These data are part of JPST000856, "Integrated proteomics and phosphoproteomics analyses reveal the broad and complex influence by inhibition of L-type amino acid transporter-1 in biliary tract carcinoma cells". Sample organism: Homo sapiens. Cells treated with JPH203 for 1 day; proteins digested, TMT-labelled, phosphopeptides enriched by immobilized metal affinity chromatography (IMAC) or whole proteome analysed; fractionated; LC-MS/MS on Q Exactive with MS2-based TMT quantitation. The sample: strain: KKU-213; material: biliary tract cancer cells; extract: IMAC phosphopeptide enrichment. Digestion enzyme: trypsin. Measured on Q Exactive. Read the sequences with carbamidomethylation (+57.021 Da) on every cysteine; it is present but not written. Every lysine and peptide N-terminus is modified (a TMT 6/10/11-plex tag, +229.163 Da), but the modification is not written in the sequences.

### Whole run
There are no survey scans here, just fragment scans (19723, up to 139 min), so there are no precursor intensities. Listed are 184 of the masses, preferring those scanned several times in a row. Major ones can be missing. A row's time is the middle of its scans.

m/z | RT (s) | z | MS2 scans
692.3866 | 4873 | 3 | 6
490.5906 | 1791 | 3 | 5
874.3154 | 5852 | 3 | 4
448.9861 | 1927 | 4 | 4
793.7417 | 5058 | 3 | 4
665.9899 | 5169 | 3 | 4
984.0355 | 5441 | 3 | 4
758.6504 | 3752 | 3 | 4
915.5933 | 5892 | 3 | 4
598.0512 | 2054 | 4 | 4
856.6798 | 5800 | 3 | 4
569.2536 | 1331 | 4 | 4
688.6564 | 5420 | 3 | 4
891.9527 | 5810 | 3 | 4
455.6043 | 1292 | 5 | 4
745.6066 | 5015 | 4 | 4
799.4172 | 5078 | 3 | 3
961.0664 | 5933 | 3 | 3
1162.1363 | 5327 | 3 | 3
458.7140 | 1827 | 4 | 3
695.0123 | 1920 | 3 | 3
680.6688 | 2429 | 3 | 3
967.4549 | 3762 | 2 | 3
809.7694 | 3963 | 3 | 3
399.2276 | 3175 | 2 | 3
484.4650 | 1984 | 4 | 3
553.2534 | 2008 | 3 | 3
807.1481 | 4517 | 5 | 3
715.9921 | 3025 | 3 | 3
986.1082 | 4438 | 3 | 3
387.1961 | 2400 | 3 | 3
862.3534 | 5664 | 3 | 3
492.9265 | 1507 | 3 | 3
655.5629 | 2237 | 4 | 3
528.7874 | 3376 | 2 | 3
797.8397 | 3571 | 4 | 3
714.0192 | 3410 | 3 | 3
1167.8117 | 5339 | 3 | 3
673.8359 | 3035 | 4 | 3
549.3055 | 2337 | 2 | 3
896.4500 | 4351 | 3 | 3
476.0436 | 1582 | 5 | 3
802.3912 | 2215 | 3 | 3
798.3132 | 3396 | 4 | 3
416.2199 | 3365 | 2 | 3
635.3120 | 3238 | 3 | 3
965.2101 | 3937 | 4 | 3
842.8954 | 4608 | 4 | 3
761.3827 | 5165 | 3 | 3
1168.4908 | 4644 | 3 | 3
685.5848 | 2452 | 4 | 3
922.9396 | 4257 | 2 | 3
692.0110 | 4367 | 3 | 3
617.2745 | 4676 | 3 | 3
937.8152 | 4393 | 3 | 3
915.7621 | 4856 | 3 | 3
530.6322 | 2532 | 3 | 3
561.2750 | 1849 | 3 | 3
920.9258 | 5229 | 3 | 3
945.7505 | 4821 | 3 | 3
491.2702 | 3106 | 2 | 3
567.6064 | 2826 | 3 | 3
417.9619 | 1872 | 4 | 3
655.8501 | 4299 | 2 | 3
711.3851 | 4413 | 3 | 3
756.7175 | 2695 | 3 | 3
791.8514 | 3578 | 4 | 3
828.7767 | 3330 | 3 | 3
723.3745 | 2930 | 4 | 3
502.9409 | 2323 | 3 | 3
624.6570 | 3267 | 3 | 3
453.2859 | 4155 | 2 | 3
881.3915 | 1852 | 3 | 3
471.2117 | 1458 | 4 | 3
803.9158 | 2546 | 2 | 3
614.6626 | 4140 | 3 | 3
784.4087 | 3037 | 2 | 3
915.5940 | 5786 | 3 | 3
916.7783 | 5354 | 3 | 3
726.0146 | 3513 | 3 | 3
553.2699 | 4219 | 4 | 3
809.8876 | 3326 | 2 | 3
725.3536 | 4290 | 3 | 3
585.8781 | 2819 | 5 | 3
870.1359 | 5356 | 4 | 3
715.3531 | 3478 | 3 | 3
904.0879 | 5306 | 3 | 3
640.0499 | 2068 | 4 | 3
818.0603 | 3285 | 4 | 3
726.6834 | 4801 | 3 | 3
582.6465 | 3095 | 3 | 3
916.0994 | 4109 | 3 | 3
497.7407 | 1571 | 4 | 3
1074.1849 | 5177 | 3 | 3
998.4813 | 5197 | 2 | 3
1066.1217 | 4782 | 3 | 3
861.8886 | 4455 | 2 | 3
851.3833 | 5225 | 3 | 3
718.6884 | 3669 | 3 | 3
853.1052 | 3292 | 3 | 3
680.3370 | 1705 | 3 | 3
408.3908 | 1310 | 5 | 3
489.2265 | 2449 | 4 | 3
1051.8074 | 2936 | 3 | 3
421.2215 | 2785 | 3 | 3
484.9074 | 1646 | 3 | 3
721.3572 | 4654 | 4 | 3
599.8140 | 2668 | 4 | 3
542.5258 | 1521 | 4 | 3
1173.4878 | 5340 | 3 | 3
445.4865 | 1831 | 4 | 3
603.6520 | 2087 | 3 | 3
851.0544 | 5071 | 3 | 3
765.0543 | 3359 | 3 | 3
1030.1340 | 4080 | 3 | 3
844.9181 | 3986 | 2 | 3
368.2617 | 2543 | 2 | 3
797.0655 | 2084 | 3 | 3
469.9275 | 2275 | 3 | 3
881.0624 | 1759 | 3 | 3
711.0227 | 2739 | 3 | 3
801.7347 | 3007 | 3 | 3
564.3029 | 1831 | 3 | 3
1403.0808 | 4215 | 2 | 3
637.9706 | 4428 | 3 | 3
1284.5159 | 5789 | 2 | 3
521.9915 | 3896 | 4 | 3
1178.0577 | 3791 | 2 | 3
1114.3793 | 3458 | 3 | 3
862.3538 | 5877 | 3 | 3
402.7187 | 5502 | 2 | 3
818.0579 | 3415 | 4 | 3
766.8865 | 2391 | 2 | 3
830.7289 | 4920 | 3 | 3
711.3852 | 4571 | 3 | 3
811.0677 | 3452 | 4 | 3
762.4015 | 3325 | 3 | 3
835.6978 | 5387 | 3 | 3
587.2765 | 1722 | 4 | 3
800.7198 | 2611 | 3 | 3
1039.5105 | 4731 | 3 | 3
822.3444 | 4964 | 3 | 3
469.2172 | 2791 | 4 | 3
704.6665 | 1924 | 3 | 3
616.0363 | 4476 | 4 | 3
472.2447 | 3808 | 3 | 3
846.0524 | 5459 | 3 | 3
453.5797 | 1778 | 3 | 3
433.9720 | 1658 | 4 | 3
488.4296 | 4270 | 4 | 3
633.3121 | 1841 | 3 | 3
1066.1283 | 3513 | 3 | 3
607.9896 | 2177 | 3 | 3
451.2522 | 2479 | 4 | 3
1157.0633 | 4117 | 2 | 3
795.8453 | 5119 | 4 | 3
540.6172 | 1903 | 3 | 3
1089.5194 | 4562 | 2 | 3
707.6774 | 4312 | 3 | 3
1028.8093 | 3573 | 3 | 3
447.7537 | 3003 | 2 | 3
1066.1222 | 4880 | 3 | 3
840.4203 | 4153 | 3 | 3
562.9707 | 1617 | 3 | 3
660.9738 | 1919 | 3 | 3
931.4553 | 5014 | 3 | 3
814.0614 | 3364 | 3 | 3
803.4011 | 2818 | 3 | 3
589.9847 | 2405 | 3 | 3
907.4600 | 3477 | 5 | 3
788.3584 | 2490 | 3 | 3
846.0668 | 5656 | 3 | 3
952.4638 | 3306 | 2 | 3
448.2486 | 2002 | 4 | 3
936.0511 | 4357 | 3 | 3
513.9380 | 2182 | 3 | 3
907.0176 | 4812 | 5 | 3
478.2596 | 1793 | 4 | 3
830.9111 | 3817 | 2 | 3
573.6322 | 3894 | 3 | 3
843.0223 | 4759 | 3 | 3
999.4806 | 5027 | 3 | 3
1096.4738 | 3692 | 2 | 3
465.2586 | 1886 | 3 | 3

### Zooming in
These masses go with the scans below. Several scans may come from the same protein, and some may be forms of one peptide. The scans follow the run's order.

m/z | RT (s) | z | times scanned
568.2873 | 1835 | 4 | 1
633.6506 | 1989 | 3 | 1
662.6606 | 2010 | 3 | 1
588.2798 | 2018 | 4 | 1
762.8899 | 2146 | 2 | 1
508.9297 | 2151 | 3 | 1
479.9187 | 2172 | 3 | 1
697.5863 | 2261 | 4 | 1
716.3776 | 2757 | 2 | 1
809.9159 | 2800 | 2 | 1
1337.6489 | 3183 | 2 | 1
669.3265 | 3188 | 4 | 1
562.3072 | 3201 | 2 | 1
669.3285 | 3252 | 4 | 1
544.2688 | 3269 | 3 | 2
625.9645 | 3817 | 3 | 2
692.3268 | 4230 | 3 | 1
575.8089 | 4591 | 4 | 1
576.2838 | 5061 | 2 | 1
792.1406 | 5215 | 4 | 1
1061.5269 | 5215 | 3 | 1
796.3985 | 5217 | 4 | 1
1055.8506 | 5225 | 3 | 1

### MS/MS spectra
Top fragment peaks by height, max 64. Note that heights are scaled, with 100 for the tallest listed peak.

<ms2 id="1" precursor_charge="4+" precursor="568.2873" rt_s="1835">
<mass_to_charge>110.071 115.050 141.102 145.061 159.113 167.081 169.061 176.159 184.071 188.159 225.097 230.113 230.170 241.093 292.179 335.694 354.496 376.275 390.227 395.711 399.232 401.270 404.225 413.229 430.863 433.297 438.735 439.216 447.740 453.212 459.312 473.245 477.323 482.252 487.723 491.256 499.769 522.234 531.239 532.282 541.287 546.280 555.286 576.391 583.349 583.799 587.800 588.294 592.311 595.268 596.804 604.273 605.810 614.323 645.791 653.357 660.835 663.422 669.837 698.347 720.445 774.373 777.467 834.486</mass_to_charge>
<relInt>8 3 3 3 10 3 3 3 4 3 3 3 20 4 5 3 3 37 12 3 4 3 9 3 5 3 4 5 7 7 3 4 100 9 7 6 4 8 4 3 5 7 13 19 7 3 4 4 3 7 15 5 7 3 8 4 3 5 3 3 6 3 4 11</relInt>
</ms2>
Labelled peaks: y1 at 376.275, y2 at 477.323, y3 at 576.391, y4 at 663.422, y5 at 720.445, y6 at 777.467, y7 at 834.486, b6²⁺ at 453.212, b9²⁺ at 604.273, y2-H2O at 459.312, b4-H3PO4 at 583.349, b4-H3PO4²⁺ at 292.179, b5-H3PO4²⁺ at 335.694, b6-H3PO4²⁺ at 404.225, b7-H3PO4²⁺ at 447.740, b7-H2O²⁺ at 487.723, b8-H3PO4²⁺ at 491.256, b8-H2O²⁺ at 531.239, b9-H3PO4²⁺ at 555.286, b9-H2O²⁺ at 595.268, b10-H3PO4²⁺ at 605.810, b10-H2O²⁺ at 645.791, b11-H3PO4²⁺ at 669.837, b12-H3PO4²⁺ at 698.347, int(GG) at 115.050, int(GS) at 145.061, int(SH) at 225.097, int(QT) at 230.113, imm. H at 110.071, intact tag at 230.170
Best hit: GRAS[+79.9663]SHSSQTQGGGSVTK - 0.95

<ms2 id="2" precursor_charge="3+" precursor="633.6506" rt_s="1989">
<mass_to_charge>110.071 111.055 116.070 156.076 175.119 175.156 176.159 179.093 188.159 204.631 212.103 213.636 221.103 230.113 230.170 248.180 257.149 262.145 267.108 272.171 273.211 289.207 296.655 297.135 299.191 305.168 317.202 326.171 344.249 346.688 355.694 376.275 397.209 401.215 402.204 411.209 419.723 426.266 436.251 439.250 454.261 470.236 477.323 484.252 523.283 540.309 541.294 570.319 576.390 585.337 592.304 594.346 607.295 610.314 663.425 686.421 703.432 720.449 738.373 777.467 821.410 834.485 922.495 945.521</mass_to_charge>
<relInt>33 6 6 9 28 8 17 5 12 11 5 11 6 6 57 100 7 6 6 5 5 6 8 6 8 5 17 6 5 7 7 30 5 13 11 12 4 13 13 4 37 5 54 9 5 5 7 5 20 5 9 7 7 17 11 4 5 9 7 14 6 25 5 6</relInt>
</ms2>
Against scan 1, this peptide measures about 371.19 Da lighter. Recurring here: scan 1's y1, y2, y3, y4, y5, y6 and y7.
Labelled peaks: y1 at 376.275, y2 at 477.323, y3 at 576.390, y4 at 663.425, y5 at 720.449, y6 at 777.467, y7 at 834.485, b1 at 317.202, b2 at 454.261, b3 at 541.294, y8-NH3 at 945.521, b2-H2O at 436.251, b3-H2O at 523.283, b3-H2O²⁺ at 262.145, b4-H3PO4 at 610.314, b5-H3PO4 at 738.373, a1 at 289.207, a2 at 426.266, int(QT-H2O) at 212.103, int(QT) at 230.113, imm. H at 110.071, intact tag at 230.170
Best hit: SHSS[+79.9663]QTQGGGSVTK - 0.65; or SHS[+79.9663]SQTQGGGSVTK - 0.20; or SHSSQT[+79.9663]QGGGSVTK - 0.15

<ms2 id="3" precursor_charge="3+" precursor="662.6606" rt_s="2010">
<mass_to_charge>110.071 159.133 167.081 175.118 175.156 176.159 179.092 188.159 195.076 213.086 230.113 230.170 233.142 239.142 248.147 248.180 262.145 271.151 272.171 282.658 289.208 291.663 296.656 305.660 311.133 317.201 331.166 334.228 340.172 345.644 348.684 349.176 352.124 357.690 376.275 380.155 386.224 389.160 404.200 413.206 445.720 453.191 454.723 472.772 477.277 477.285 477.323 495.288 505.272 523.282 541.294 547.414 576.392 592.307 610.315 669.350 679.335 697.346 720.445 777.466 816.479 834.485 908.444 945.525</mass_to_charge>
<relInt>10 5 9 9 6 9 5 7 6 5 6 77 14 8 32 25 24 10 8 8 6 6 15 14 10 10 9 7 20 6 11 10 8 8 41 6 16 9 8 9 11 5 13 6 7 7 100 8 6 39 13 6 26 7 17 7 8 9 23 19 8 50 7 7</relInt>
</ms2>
Labelled peaks: y1 at 376.275, y2 at 477.323, y3 at 576.392, y5 at 720.445, y6 at 777.466, y7 at 834.485, b1 at 317.201, b3 at 541.294, b3²⁺ at 271.151, y7-H2O at 816.479, y8-NH3 at 945.525, y8-H2O²⁺ at 472.772, b2-H2O at 386.224, b3-H2O at 523.282, b3-H2O²⁺ at 262.145, b4-H3PO4 at 610.315, b4-H3PO4²⁺ at 305.660, b4-H2O²⁺ at 345.644, b5-H3PO4 at 697.346, b5-H3PO4²⁺ at 349.176, b5-H2O²⁺ at 389.160, b6-H3PO4²⁺ at 413.206, b6-H2O²⁺ at 453.191, a1 at 289.208, int(QT) at 230.113, imm. H at 110.071, intact tag at 230.170
Best hit: SSHS[+79.9663]SQTQGGGSVTK - 0.45; or SS[+79.9663]HSSQTQGGGSVTK - 0.45; or S[+79.9663]SHSSQTQGGGSVTK - 0.05

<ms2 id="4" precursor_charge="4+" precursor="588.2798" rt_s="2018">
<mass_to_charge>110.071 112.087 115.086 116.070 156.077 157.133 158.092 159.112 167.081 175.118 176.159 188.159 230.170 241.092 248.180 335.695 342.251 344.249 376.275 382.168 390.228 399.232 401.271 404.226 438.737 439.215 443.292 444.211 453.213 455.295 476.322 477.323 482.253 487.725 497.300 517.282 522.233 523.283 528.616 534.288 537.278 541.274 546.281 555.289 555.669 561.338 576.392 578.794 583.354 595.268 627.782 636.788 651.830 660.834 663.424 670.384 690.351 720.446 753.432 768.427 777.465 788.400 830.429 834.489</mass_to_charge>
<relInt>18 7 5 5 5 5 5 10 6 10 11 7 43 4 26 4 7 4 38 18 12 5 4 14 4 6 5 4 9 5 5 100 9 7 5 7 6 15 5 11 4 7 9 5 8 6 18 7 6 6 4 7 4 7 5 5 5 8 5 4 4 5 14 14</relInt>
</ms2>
Labelled peaks: y1 at 376.275, y2 at 477.323, y3 at 576.392, y4 at 663.424, y5 at 720.446, y6 at 777.465, y7 at 834.489, b2 at 443.292, b6²⁺ at 453.213, b3-NH3 at 497.300, b4-H3PO4 at 583.354, b5-H3PO4 at 670.384, b5-H3PO4²⁺ at 335.695, b6-H3PO4²⁺ at 404.226, b6-H2O²⁺ at 444.211, b7-H3PO4²⁺ at 487.725, b9-H3PO4²⁺ at 595.268, imm. H at 110.071, imm. R-NH3 at 112.087, intact tag at 230.170
Best hit: GRAS[+79.9663]SHS[+79.9663]SQTQGGGSVTK - 0.50; or GRASS[+79.9663]HS[+79.9663]SQTQGGGSVTK - 0.40

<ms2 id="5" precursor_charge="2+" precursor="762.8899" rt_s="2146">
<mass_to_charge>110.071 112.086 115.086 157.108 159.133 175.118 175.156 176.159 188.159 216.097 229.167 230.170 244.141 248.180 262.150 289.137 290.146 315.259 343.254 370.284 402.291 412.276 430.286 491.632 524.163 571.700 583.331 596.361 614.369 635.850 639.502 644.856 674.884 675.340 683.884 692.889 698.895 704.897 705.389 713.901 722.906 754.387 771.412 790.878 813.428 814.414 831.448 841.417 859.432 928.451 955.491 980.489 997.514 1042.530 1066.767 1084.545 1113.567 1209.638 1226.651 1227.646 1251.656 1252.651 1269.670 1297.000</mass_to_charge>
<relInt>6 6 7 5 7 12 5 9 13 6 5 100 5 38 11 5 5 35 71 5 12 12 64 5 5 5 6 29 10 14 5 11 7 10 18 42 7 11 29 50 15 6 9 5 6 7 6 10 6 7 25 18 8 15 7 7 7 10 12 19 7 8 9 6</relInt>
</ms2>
Labelled peaks: y1 at 175.118, y2 at 262.150, y7 at 831.448, b1 at 343.254, b2 at 430.286, y1-H2O at 157.108, y2-H2O at 244.141, y7-H2O at 813.428, y7-NH3 at 814.414, y9-H3PO4 at 997.514, y10-H3PO4 at 1084.545, b2-H2O at 412.276, b4-H3PO4 at 596.361, b9-H3PO4²⁺ at 583.331, a1 at 315.259, a2 at 402.291, prec-H3PO4²⁺ at 713.901, imm. R-NH3 at 112.086, intact tag at 230.170
Best hit: LSPS[+79.9663]PTSQRSR - 0.85; or LSPSPTS[+79.9663]QRSR - 0.05

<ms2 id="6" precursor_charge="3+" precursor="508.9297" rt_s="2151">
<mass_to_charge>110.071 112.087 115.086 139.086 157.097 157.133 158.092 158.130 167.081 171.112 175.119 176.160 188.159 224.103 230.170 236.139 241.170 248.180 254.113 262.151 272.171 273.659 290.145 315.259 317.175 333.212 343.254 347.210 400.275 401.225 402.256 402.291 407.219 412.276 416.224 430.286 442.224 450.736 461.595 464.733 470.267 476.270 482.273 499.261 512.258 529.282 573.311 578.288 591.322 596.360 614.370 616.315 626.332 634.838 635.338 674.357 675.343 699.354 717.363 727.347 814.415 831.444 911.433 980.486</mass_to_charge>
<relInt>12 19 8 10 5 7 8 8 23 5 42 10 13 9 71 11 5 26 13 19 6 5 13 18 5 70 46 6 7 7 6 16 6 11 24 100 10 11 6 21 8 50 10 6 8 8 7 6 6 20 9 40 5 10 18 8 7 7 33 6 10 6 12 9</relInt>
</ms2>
The same neutral mass as scan 5, at another charge and at about the same time. Shared peaks include that scan's b1, b2, y1, y2 and y7.
Labelled peaks: y1 at 175.119, y2 at 262.151, y4²⁺ at 273.659, y5²⁺ at 317.175, y7 at 831.444, y7²⁺ at 416.224, b1 at 343.254, b2 at 430.286, y1-NH3 at 158.092, y3-NH3 at 401.225, y4-NH3 at 529.282, y5-NH3 at 616.315, y6-NH3 at 717.363, y7-NH3 at 814.415, y7-H2O²⁺ at 407.219, y8-H3PO4²⁺ at 450.736, y9-H3PO4²⁺ at 499.261, b2-H2O at 412.276, b4-H3PO4 at 596.360, a1 at 315.259, a2 at 402.291, prec-H3PO4³⁺ at 476.270, imm. R-NH3 at 112.087, intact tag at 230.170
Best hit: LSPS[+79.9663]PTSQRSR - 0.99

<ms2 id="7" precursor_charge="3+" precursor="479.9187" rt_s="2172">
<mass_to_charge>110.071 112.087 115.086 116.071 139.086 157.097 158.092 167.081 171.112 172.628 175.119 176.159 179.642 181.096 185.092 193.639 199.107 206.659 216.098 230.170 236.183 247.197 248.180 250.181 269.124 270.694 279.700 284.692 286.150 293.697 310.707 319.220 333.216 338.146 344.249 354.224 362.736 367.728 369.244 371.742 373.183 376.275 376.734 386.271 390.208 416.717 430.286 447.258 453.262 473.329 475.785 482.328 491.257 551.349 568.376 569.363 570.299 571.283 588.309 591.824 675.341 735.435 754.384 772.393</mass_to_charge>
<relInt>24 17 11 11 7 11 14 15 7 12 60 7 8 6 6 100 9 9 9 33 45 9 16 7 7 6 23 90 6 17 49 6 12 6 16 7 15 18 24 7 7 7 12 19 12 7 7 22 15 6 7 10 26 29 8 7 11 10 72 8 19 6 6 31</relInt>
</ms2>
Labelled peaks: y1 at 175.119, y3 at 390.208, y4 at 491.257, y5 at 588.309, y6 at 675.341, y7 at 772.393, b1 at 386.271, b1²⁺ at 193.639, b2²⁺ at 250.181, y1-NH3 at 158.092, y2-NH3 at 286.150, y3-NH3 at 373.183, y5-H2O at 570.299, y5-NH3 at 571.283, y7-H2O at 754.384, b2-NH3 at 482.328, b3-H3PO4 at 568.376, b3-H3PO4²⁺ at 284.692, b4-H3PO4²⁺ at 333.216, b5-H3PO4²⁺ at 376.734, b5-H2O²⁺ at 416.717, b7-H3PO4²⁺ at 475.785, prec-H3PO4³⁺ at 447.258, int(PS-CO) at 157.097, int(PS-H2O) at 167.081, int(PT-CO) at 171.112, int(PT-H2O) at 181.096, int(PS) at 185.092, int(PT) at 199.107, int(SQ) at 216.098, imm. R-NH3 at 112.087, intact tag at 230.170
Best hit: RLS[+79.9663]PSPTSQR - 0.99

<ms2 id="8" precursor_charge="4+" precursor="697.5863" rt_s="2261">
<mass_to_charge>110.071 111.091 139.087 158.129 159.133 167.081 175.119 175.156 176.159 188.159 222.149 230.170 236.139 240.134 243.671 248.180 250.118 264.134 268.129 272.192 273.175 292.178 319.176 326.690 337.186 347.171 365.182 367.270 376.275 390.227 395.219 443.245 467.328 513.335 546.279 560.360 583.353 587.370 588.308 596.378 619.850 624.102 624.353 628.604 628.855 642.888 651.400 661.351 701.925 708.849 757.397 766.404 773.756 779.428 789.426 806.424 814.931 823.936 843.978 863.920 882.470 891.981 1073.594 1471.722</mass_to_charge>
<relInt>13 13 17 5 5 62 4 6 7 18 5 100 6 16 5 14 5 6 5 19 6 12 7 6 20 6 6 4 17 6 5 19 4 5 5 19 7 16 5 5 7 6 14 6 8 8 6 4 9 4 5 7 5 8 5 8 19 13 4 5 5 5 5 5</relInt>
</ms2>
Labelled peaks: y1 at 376.275, y2²⁺ at 367.270, y4²⁺ at 467.328, b2²⁺ at 222.149, y8-H3PO4²⁺ at 587.370, y9-H3PO4²⁺ at 651.400, y10-H3PO4²⁺ at 701.925, y11-NH3²⁺ at 806.424, b4-H3PO4 at 583.353, b4-H3PO4²⁺ at 292.178, imm. H at 110.071, intact tag at 230.170
Best hit: GRAS[+79.9663]S[+79.9663]HSSQTQGGGS[+79.9663]VTKK - 0.25; or GRAS[+79.9663]SHS[+79.9663]SQTQGGGS[+79.9663]VTKK - 0.20; or GRAS[+79.9663]SHSS[+79.9663]QTQGGGS[+79.9663]VTKK - 0.10

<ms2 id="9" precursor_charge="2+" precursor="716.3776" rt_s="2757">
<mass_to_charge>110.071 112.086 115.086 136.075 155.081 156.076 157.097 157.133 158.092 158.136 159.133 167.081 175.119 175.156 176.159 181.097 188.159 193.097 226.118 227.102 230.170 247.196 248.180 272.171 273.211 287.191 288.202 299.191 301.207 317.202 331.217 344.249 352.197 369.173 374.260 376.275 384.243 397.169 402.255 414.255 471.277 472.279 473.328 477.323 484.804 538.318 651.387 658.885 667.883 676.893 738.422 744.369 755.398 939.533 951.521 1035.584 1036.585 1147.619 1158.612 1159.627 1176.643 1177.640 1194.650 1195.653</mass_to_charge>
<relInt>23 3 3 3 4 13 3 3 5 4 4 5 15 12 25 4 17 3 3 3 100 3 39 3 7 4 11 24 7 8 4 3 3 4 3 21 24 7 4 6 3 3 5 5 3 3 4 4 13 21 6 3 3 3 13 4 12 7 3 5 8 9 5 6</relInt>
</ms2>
Labelled peaks: y1 at 376.275, y2 at 477.323, y4 at 651.387, y5 at 738.422, y8 at 1035.584, b1 at 397.169, a1 at 369.173, intact tag at 230.170
Best hit: S[+79.9663]PSLSSSTK - 0.85

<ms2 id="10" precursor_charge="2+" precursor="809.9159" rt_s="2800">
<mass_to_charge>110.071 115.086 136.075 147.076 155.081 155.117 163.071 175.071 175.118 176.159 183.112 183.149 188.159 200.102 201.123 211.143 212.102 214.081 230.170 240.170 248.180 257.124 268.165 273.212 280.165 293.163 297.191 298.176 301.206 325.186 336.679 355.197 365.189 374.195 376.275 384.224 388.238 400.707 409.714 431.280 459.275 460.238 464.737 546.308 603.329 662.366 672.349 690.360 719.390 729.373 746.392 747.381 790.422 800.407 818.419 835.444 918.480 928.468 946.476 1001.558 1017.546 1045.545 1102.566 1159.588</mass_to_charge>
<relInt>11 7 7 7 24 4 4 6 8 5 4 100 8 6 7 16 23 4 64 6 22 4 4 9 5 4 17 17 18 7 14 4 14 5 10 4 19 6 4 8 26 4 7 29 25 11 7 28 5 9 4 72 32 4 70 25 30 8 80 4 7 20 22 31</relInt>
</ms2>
Labelled peaks: y2 at 163.071, y5 at 460.238, b1 at 301.206, b2 at 388.238, b3 at 459.275, b4 at 546.308, b5 at 603.329, b6 at 690.360, b7 at 747.381, b8 at 818.419, b9 at 946.476, b10 at 1045.545, b11 at 1102.566, b12 at 1159.588, b6-H2O at 672.349, b7-H2O at 729.373, b8-H2O at 800.407, b9-H2O at 928.468, a1 at 273.212, a3 at 431.280, a6 at 662.366, a7 at 719.390, a8 at 790.422, a9 at 918.480, a10 at 1017.546, int(SS-CO) at 147.076, int(GP) at 155.081, int(SS) at 175.071, int(IS-H2O) at 183.112, int(PI-CO) at 183.149, int(AQ) at 200.102, int(IS) at 201.123, int(PI) at 211.143, int(GGP) at 212.102, int(GAQ) at 257.124, int(GPI) at 268.165, int(PIS-H2O) at 280.165, int(PIS) at 298.176, int(GGPI) at 325.186, int(GPIS) at 355.197, intact tag at 230.170
Best hit: ASASGSGAQVGGPISSG - 0.99

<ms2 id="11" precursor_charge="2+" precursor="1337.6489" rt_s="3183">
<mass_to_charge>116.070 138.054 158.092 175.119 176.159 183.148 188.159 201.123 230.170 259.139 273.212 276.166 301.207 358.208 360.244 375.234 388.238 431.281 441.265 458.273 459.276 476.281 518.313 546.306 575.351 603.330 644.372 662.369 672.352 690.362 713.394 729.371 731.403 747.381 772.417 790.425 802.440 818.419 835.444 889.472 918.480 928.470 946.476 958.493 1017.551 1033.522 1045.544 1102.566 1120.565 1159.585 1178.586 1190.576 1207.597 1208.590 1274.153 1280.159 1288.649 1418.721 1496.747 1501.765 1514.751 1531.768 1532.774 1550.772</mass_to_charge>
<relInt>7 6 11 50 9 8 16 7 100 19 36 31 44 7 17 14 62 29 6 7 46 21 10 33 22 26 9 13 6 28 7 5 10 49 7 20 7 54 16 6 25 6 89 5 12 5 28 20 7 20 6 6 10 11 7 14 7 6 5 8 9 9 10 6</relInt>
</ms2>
Against scan 10, this peptide measures about 1055.47 Da heavier. The peaks in common include that scan's b5, b6, b7, b8, b9, b10, b11 and b12.
Labelled peaks: y1 at 175.119, y2 at 276.166, y3 at 375.234, y4 at 476.281, y5 at 575.351, b1 at 301.207, b2 at 388.238, b3 at 459.276, b4 at 546.306, b5 at 603.330, b6 at 690.362, b7 at 747.381, b8 at 818.419, b9 at 946.476, b10 at 1045.544, b11 at 1102.566, b12 at 1159.585, y1-NH3 at 158.092, y2-NH3 at 259.139, y3-NH3 at 358.208, y4-H2O at 458.273, y6-H3PO4 at 644.372, y7-H3PO4 at 731.403, y8-H3PO4 at 802.440, y9-H3PO4 at 889.472, y11-H3PO4 at 1033.522, y12-H3PO4 at 1120.565, y13-H3PO4 at 1207.597, y17-H3PO4 at 1531.768, b3-H2O at 441.265, b6-H2O at 672.352, b7-H2O at 729.371, b9-H2O at 928.470, a1 at 273.212, a2 at 360.244, a3 at 431.281, a4 at 518.313, a6 at 662.369, a8 at 790.425, a9 at 918.480, a10 at 1017.551, prec-H3PO4²⁺ at 1288.649, int(IS) at 201.123, intact tag at 230.170, y13-H3PO4 M+1 at 1208.590, y17-H3PO4 M+1 at 1532.774
Best hit: ASASGSGAQVGGPISSGSSASS[+79.9663]VTVTR - 0.90; or ASASGSGAQVGGPISSGSSAS[+79.9663]SVTVTR - 0.05

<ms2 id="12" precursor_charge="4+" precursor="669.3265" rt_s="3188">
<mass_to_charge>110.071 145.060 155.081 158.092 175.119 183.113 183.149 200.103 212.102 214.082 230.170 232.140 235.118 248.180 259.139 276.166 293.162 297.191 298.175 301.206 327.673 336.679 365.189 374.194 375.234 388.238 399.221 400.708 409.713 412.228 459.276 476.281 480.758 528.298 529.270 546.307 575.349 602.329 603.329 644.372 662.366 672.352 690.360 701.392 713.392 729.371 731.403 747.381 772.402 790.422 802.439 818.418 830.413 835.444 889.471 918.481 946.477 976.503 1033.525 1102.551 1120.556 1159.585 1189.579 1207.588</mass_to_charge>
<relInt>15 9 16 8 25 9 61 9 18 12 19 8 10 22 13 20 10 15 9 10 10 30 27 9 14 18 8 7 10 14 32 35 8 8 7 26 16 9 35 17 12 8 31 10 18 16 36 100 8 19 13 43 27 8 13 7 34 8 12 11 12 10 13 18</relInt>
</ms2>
Same neutral mass as scan 11, at another charge and at about the same time. The peaks in common include that scan's b8, b9, b12, y1, y2, y3, y4 and y5.
Labelled peaks: y1 at 175.119, y2 at 276.166, y3 at 375.234, y4 at 476.281, y5 at 575.349, b1 at 301.206, b2 at 388.238, b3 at 459.276, b4 at 546.307, b5 at 603.329, b6 at 690.360, b7 at 747.381, b8 at 818.418, b9 at 946.477, b12 at 1159.585, y1-NH3 at 158.092, y2-NH3 at 259.139, y6-H3PO4 at 644.372, y7-H3PO4 at 731.403, y8-H3PO4 at 802.439, y9-H3PO4 at 889.471, y10-H3PO4 at 976.503, y11-H3PO4 at 1033.525, y12-H3PO4 at 1120.556, y13-H3PO4 at 1207.588, b4-H2O at 528.298, b6-H2O at 672.352, b7-H2O at 729.371, a6 at 662.366, a8 at 790.422, a9 at 918.481, int(SG) at 145.060, int(GP) at 155.081, int(AQ) at 200.103, int(GGP) at 212.102, int(PIS) at 298.175, intact tag at 230.170
Best hit: ASASGSGAQVGGPISSGSSASS[+79.9663]VTVTR - 0.95

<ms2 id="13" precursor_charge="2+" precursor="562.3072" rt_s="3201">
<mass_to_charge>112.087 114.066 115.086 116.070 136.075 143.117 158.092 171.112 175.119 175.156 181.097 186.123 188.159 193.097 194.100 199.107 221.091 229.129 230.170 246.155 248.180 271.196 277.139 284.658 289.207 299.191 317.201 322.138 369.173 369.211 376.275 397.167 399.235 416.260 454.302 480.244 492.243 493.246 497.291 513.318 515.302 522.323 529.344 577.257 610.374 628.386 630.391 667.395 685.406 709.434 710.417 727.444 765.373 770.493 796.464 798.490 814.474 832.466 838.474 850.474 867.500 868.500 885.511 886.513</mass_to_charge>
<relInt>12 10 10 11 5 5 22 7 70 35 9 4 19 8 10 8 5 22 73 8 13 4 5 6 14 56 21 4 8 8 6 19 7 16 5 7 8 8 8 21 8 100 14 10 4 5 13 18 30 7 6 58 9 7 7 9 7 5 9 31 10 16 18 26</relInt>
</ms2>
Labelled peaks: y1 at 175.119, y2 at 246.155, y4 at 416.260, y5 at 529.344, y6 at 630.391, y7 at 727.444, b1 at 397.167, b5 at 765.373, y1-NH3 at 158.092, y2-NH3 at 229.129, y4-NH3 at 399.235, y7-H2O at 709.434, y7-NH3 at 710.417, b3-H3PO4 at 497.291, b3-H2O at 577.257, b4-H3PO4 at 610.374, b5-H3PO4 at 667.395, a1 at 369.173, prec-H3PO4²⁺ at 513.318, int(PTLG) at 369.211, imm. R-NH3 at 112.087, intact tag at 230.170
Best hit: S[+79.9663]PTLGIAR - 0.99

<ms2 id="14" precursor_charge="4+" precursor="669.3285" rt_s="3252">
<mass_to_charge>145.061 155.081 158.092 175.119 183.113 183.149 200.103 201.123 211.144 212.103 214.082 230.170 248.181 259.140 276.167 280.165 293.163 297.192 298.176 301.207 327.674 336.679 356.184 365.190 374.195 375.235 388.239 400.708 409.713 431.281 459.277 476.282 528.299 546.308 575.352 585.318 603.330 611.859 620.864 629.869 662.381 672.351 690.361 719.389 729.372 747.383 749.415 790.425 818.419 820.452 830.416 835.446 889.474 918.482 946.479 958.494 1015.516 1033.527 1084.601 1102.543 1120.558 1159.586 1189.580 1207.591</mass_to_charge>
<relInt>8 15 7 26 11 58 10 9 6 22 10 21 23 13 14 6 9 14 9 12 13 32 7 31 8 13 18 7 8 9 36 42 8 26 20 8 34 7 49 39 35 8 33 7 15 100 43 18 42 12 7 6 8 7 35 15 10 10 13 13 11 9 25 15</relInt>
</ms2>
Same neutral mass as scan 11, in a different charge state. A modification may sit on another residue here, which would move the fragments between the two sites. The peaks in common include scan 11's b8, b9, b12, y1, y2, y3, y4 and y5.
Labelled peaks: y1 at 175.119, y2 at 276.167, y3 at 375.235, y4 at 476.282, y5 at 575.352, y6 at 662.381, y7 at 749.415, y8 at 820.452, b1 at 301.207, b2 at 388.239, b3 at 459.277, b4 at 546.308, b5 at 603.330, b6 at 690.361, b7 at 747.383, b8 at 818.419, b9 at 946.479, b12 at 1159.586, y1-NH3 at 158.092, y2-NH3 at 259.140, y9-H3PO4 at 889.474, y11-H3PO4 at 1033.527, y12-H3PO4 at 1120.558, y13-H3PO4 at 1207.591, b4-H2O at 528.299, b5-H2O at 585.318, b6-H2O at 672.351, b7-H2O at 729.372, a3 at 431.281, a7 at 719.389, a8 at 790.425, a9 at 918.482, int(SG) at 145.061, int(GP) at 155.081, int(IS-H2O) at 183.113, int(PI-CO) at 183.149, int(AQ) at 200.103, int(IS) at 201.123, int(PI) at 211.144, int(GGP) at 212.103, int(PIS-H2O) at 280.165, int(PIS) at 298.176, intact tag at 230.170
Best hit: ASASGSGAQVGGPISSGSS[+79.9663]ASSVTVTR - 0.80; or ASASGSGAQVGGPISSGS[+79.9663]SASSVTVTR - 0.10

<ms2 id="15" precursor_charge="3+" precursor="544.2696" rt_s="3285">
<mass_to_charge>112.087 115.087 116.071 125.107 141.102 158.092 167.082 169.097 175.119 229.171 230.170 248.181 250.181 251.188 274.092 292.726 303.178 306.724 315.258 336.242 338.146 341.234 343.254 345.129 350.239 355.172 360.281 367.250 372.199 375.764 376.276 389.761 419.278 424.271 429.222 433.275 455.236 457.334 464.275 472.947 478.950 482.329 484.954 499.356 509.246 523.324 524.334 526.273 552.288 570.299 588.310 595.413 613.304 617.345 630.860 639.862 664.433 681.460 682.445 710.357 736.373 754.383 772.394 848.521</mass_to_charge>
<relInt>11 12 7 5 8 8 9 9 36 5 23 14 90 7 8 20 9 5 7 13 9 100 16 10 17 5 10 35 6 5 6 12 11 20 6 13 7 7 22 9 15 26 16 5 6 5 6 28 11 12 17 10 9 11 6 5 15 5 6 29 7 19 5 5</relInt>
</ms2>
Labelled peaks: y1 at 175.119, y2 at 303.178, y5 at 588.310, b1 at 343.254, b2 at 499.356, b2²⁺ at 250.181, b3²⁺ at 306.724, y1-NH3 at 158.092, y3-H2O at 372.199, y5-H2O at 570.299, y7-H3PO4 at 754.383, b2-NH3 at 482.329, b3-NH3 at 595.413, b4-H3PO4 at 681.460, b4-H3PO4²⁺ at 341.234, b5-H3PO4²⁺ at 389.761, a1 at 315.258, imm. R-NH3 at 112.087, intact tag at 230.170
Best hit: LRLS[+79.9663]PS[+79.9663]PTSQR - 0.70; or LRLS[+79.9663]PSPTS[+79.9663]QR - 0.20

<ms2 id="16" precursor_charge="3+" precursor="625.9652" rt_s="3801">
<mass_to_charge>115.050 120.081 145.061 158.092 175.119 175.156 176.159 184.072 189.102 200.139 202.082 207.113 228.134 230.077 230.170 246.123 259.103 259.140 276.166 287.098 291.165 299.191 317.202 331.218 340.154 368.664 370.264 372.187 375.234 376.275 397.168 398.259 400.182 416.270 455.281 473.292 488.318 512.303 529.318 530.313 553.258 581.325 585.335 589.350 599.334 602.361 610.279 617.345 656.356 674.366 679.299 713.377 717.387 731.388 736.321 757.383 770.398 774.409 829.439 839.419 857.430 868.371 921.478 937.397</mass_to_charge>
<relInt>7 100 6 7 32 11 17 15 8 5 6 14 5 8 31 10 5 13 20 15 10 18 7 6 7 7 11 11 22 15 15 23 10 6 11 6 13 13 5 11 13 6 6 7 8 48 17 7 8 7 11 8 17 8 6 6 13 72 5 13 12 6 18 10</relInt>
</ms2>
Labelled peaks: y1 at 175.119, y2 at 276.166, y3 at 375.234, y4 at 488.318, y5 at 602.361, y6 at 717.387, y7 at 774.409, y8 at 921.478, b1 at 397.168, b3 at 553.258, b4 at 610.279, b8 at 868.371, y1-NH3 at 158.092, y2-NH3 at 259.140, y5-NH3 at 585.335, y7-NH3 at 757.383, b2-H3PO4 at 398.259, b3-H3PO4 at 455.281, b4-H3PO4 at 512.303, b5-H3PO4 at 599.334, b5-H2O at 679.299, b6-H3PO4 at 656.356, b6-H2O at 736.321, b7-H3PO4 at 713.377, b8-H3PO4 at 770.398, b9-H3PO4 at 857.430, b9-H2O at 937.397, int(GG) at 115.050, int(GS) at 145.061, int(GGS-H2O) at 184.072, int(NL-CO) at 200.139, int(GGS) at 202.082, int(NL) at 228.134, int(DN) at 230.077, int(GGSG) at 259.103, int(GDN) at 287.098, int(GDNL) at 400.182, imm. F at 120.081, intact tag at 230.170
Best hit: S[+79.9663]VGGSGGGSFGDNLVTR - 0.95

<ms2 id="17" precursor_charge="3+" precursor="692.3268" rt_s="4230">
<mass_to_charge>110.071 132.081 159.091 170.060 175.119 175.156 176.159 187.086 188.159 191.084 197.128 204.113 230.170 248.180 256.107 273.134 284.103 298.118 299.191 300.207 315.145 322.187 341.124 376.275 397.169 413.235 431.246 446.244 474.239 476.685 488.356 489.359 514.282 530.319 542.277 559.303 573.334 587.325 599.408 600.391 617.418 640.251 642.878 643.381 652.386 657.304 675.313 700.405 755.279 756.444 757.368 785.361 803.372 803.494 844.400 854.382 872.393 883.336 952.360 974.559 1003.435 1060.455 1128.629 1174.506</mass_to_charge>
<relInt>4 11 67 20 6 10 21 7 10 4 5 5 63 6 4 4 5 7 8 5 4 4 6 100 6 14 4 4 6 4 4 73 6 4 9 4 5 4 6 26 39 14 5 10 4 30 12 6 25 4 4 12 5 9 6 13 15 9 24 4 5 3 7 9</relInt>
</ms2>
Labelled peaks: y1 at 376.275, y2 at 489.359, y3 at 617.418, y4 at 803.494, y6 at 974.559, b1 at 397.169, b3 at 640.251, b4 at 755.279, b5 at 883.336, y3-H2O at 599.408, y3-NH3 at 600.391, b2-H3PO4 at 413.235, b3-H3PO4 at 542.277, b4-H3PO4 at 657.304, b5-H3PO4 at 785.361, b6-H3PO4 at 872.393, b6-H2O at 952.360, b7-H3PO4 at 1003.435, b8-H3PO4 at 1060.455, b9-H3PO4 at 1174.506, int(WQ) at 315.145, imm. W at 159.091, intact tag at 230.170
Best hit: S[+79.9663]NEDQSMGNWQIK - 0.99

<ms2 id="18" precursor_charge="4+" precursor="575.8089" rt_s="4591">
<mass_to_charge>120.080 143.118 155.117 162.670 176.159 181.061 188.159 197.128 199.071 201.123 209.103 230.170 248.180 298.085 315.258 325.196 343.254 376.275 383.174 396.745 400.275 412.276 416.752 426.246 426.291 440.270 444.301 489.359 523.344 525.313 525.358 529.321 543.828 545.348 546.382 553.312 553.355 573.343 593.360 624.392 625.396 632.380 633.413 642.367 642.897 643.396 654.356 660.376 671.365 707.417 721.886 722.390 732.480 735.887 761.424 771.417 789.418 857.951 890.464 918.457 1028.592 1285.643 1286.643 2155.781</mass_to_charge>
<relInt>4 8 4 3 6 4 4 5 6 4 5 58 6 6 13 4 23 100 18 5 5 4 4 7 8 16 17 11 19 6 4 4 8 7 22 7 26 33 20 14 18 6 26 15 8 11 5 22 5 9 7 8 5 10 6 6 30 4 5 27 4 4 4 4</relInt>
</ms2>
Labelled peaks: y1 at 376.275, y2 at 489.359, y3 at 546.382, y4 at 633.413, y5 at 732.480, b1 at 343.254, b2 at 444.301, b3 at 573.343, b4 at 660.376, b5 at 789.418, b6 at 918.457, y8-H3PO4²⁺ at 543.828, y9-H3PO4²⁺ at 593.360, y10-H3PO4²⁺ at 642.897, y11-H3PO4²⁺ at 707.417, b2-H2O at 426.291, b4-H2O at 642.367, b10-H3PO4²⁺ at 671.365, b11-H3PO4²⁺ at 735.887, a1 at 315.258, a3 at 545.348, a4 at 632.380, a5 at 761.424, a6 at 890.464, intact tag at 230.170, y10-H3PO4²⁺ M+1 at 643.396
Best hit: ITESEEVVS[+79.9663]REVSGIK - 0.99

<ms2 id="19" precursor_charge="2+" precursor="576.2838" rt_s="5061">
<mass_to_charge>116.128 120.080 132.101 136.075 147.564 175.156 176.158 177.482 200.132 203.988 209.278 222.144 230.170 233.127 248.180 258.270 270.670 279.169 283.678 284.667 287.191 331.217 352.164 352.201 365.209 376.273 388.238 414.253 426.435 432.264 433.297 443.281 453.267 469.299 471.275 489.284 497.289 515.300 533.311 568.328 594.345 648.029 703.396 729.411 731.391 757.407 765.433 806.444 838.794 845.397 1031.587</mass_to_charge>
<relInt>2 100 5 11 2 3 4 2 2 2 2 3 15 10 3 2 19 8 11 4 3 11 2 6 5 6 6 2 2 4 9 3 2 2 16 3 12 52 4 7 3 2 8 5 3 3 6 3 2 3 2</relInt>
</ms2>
Labelled peaks: y1 at 132.101, y2 at 279.169, b1 at 331.217, b2 at 432.264, b3 at 533.311, b2-H2O at 414.253, b3-H2O at 515.300, imm. F at 120.080, imm. Y at 136.075, intact tag at 230.170
Best hit: TTTPY[+79.9663]FL - 0.80; or TTT[+79.9663]PYFL - 0.15

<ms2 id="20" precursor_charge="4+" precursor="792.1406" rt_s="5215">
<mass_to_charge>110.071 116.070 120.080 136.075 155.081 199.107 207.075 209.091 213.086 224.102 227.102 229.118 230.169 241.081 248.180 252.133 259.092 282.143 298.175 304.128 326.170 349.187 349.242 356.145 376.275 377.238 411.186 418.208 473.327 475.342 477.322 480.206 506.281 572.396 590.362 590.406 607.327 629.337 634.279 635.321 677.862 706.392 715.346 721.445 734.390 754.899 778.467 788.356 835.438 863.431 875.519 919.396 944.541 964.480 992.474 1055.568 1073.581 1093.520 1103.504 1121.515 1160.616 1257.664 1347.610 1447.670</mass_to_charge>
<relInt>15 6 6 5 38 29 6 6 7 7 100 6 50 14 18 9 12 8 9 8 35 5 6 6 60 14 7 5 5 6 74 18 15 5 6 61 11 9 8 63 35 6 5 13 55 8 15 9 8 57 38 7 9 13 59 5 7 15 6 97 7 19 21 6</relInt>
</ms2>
Labelled peaks: y1 at 376.275, y2 at 477.322, y3 at 590.406, y4 at 721.445, y5 at 778.467, y6 at 875.519, b1 at 377.238, b2 at 506.281, b3 at 635.321, b4 at 734.390, b5 at 863.431, b6 at 992.474, b7 at 1121.515, b9 at 1347.610, y3-H2O at 572.396, y7-H3PO4 at 944.541, y8-H3PO4 at 1073.581, y9-H3PO4 at 1160.616, y10-H3PO4 at 1257.664, y10-H3PO4²⁺ at 629.337, y11-H3PO4²⁺ at 677.862, y13-H3PO4²⁺ at 754.899, b7-H2O at 1103.504, a1 at 349.242, a3 at 607.327, a4 at 706.392, a5 at 835.438, a6 at 964.480, a7 at 1093.520, int(PG) at 155.081, int(EP-CO) at 199.107, int(EP-H2O) at 209.091, int(EP) at 227.102, int(EV) at 229.118, int(EE-H2O) at 241.081, int(PGP) at 252.133, int(EE) at 259.092, int(PPS) at 282.143, int(PEV) at 326.170, int(PGPP) at 349.187, int(EEP) at 356.145, int(PPSE) at 411.186, imm. F at 120.080, intact tag at 230.169
Best hit: FEEVEEEPEVIPGPPSES[+79.9663]PGMLTK - 0.95; or FEEVEEEPEVIPGPPS[+79.9663]ESPGMLTK - 0.05

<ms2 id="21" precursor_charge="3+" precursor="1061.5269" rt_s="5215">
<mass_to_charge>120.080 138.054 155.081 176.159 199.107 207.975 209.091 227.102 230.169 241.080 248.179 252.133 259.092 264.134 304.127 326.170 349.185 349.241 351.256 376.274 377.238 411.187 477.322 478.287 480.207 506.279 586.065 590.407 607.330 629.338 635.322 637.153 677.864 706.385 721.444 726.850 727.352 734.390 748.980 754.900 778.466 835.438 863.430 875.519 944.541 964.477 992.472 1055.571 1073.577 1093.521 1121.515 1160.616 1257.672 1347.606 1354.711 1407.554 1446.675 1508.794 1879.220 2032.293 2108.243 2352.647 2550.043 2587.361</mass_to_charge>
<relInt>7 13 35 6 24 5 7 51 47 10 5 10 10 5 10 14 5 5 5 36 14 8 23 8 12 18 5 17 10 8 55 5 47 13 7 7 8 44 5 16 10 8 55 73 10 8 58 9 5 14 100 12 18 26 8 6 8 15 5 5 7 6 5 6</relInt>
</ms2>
Labelled peaks: y1 at 376.274, y2 at 477.322, y3 at 590.407, y4 at 721.444, y5 at 778.466, y6 at 875.519, y11²⁺ at 726.850, b1 at 377.238, b2 at 506.279, b3 at 635.322, b4 at 734.390, b5 at 863.430, b6 at 992.472, b7 at 1121.515, b9 at 1347.606, b10 at 1446.675, y7-H2O at 944.541, y8-H2O at 1073.577, y9-H3PO4 at 1160.616, y10-H3PO4 at 1257.672, y10-H3PO4²⁺ at 629.338, y11-H3PO4 at 1354.711, y11-H3PO4²⁺ at 677.864, a1 at 349.241, a2 at 478.287, a3 at 607.330, a5 at 835.438, a6 at 964.477, a7 at 1093.521, int(GP) at 155.081, int(EP-CO) at 199.107, int(EP-H2O) at 209.091, int(EP) at 227.102, int(EE-H2O) at 241.080, int(GPP) at 252.133, int(EE) at 259.092, int(PEV) at 326.170, imm. F at 120.080, intact tag at 230.169, y11²⁺ M+1 at 727.352
Best hit: FEEVEEEPEVIP[+15.9949]GPPS[+79.9663]ESPGMLTK via the M+1 peak - 0.98

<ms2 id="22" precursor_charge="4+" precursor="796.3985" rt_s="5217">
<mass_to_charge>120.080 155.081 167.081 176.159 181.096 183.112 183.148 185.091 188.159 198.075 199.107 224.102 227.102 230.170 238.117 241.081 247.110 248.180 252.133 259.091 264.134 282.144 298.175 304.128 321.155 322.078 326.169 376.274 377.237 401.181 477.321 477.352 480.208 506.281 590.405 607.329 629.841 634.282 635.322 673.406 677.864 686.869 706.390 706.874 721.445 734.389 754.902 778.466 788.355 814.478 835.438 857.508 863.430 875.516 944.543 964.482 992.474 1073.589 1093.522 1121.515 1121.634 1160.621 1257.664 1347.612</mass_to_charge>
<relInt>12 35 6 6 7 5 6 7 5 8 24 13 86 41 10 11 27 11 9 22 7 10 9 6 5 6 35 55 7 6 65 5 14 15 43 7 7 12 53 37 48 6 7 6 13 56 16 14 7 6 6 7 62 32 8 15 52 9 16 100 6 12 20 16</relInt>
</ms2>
Labelled peaks: y1 at 376.274, y2 at 477.321, y3 at 590.405, y4 at 721.445, y5 at 778.466, y6 at 875.516, b1 at 377.237, b2 at 506.281, b3 at 635.322, b4 at 734.389, b5 at 863.430, b6 at 992.474, b7 at 1121.515, b9 at 1347.612, y6-H2O at 857.508, y7-H2O at 944.543, y8-H2O at 1073.589, y9-H3PO4 at 1160.621, y10-H3PO4 at 1257.664, y11-H3PO4²⁺ at 677.864, a3 at 607.329, a4 at 706.390, a5 at 835.438, a6 at 964.482, a7 at 1093.522, int(GP) at 155.081, int(SP-H2O) at 167.081, int(SP) at 185.091, int(EP-CO) at 199.107, int(EP) at 227.102, int(EE-H2O) at 241.081, int(GPP) at 252.133, int(EE) at 259.091, int(PEV) at 326.169, imm. F at 120.080, intact tag at 230.170
Best hit: FEEVEEEPEVIP[+15.9949]GPPS[+79.9663]ESPGMLTK via the M+1 peak - 0.95

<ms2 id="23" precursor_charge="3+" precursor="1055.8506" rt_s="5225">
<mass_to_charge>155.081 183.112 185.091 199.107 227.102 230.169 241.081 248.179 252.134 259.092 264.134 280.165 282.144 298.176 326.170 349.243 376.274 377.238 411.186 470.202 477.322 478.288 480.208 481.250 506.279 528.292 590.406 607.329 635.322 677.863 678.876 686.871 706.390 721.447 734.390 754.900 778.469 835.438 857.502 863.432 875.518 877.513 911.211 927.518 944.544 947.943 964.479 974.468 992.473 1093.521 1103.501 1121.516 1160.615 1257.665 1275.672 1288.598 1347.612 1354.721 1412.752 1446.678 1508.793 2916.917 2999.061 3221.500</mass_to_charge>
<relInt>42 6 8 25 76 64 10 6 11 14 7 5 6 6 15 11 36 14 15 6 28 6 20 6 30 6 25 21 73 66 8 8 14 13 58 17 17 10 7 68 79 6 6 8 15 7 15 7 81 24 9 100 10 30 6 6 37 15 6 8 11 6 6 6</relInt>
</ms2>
Same neutral mass as scan 20, at another charge and at about the same time. Shared peaks include that scan's b7, b9, y1, y2, y3, y4, y5 and y6.
Labelled peaks: y1 at 376.274, y2 at 477.322, y3 at 590.406, y4 at 721.447, y5 at 778.469, y6 at 875.518, b1 at 377.238, b2 at 506.279, b3 at 635.322, b4 at 734.390, b5 at 863.432, b6 at 992.473, b7 at 1121.516, b9 at 1347.612, b10 at 1446.678, y6-H2O at 857.502, y7-H3PO4 at 944.544, y9-H3PO4 at 1160.615, y10-H3PO4 at 1257.665, y11-H3PO4 at 1354.721, y11-H3PO4²⁺ at 677.863, y13-H3PO4 at 1508.793, y13-H3PO4²⁺ at 754.900, b6-H2O at 974.468, b7-H2O at 1103.501, a1 at 349.243, a2 at 478.288, a3 at 607.329, a4 at 706.390, a5 at 835.438, a6 at 964.479, a7 at 1093.521, int(PG) at 155.081, int(PS) at 185.091, int(EP-CO) at 199.107, int(EP) at 227.102, int(EE-H2O) at 241.081, int(PGP) at 252.134, int(EE) at 259.092, int(PPS-H2O) at 264.134, int(PPS) at 282.144, int(PEV) at 326.170, int(PPSE) at 411.186, intact tag at 230.169
Best hit: FEEVEEEPEVIPGPPSES[+79.9663]PGMLTK - 0.98

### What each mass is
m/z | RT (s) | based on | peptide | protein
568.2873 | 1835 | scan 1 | GRAS[+79.9663]SHSSQTQGGGSVTK | LMNA
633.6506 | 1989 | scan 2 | SHSS[+79.9663]QTQGGGSVTK (site uncertain) | LMNA
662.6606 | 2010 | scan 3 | SSHS[+79.9663]SQTQGGGSVTK (site uncertain) | LMNA
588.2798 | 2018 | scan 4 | GRAS[+79.9663]SHS[+79.9663]SQTQGGGSVTK (site uncertain) | LMNA
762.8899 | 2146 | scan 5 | LSPS[+79.9663]PTSQRSR (site uncertain) | LMNA
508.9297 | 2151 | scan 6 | LSPS[+79.9663]PTSQRSR | LMNA
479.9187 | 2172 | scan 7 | RLS[+79.9663]PSPTSQR | LMNA
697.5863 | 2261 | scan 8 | GRAS[+79.9663]S[+79.9663]HSSQTQGGGS[+79.9663]VTKK (only a guess) | LMNA, if the peptide is right
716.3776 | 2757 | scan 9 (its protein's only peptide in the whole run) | S[+79.9663]PSLSSSTK | ZFP37 (rests on one peptide)
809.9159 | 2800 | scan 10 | ASASGSGAQVGGPISSG | LMNA
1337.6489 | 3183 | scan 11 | ASASGSGAQVGGPISSGSSASS[+79.9663]VTVTR (site uncertain) | LMNA
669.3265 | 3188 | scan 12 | ASASGSGAQVGGPISSGSSASS[+79.9663]VTVTR | LMNA
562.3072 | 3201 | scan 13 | S[+79.9663]PTLGIAR | CDCA3
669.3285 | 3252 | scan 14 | ASASGSGAQVGGPISSGSS[+79.9663]ASSVTVTR (site uncertain) | LMNA
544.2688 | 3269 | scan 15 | LRLS[+79.9663]PS[+79.9663]PTSQR (site uncertain) | LMNA
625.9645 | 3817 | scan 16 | S[+79.9663]VGGSGGGSFGDNLVTR | LMNA
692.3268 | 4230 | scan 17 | S[+79.9663]NEDQSMGNWQIK | LMNA
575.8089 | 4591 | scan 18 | ITESEEVVS[+79.9663]REVSGIK | LMNA
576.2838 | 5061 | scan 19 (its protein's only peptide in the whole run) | TTTPY[+79.9663]FL (site uncertain) | PPP6C (rests on one peptide)
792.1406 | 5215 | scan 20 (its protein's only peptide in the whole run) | FEEVEEEPEVIPGPPSES[+79.9663]PGMLTK (site uncertain) | PRPF3 (rests on one peptide)
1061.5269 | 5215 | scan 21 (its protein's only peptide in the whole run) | FEEVEEEPEVIP[+15.9949]GPPS[+79.9663]ESPGMLTK via the M+1 peak | PRPF3 (rests on one peptide)
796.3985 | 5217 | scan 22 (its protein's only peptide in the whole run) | FEEVEEEPEVIP[+15.9949]GPPS[+79.9663]ESPGMLTK via the M+1 peak | PRPF3 (rests on one peptide)
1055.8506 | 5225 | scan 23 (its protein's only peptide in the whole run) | FEEVEEEPEVIPGPPSES[+79.9663]PGMLTK | PRPF3 (rests on one peptide)

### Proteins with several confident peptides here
- Scans 1, 2, 3, 4, 5, 6, 7, 10, 11, 12, 14, 15, 16, 17 and 18: 11 peptides of Prelamin-A/C (LMNA, P02545). These scans cover residues 63-78, 387-417, 458-470, 598-624 and 628-644 of its 664 residues. Scan 8 may belong here too.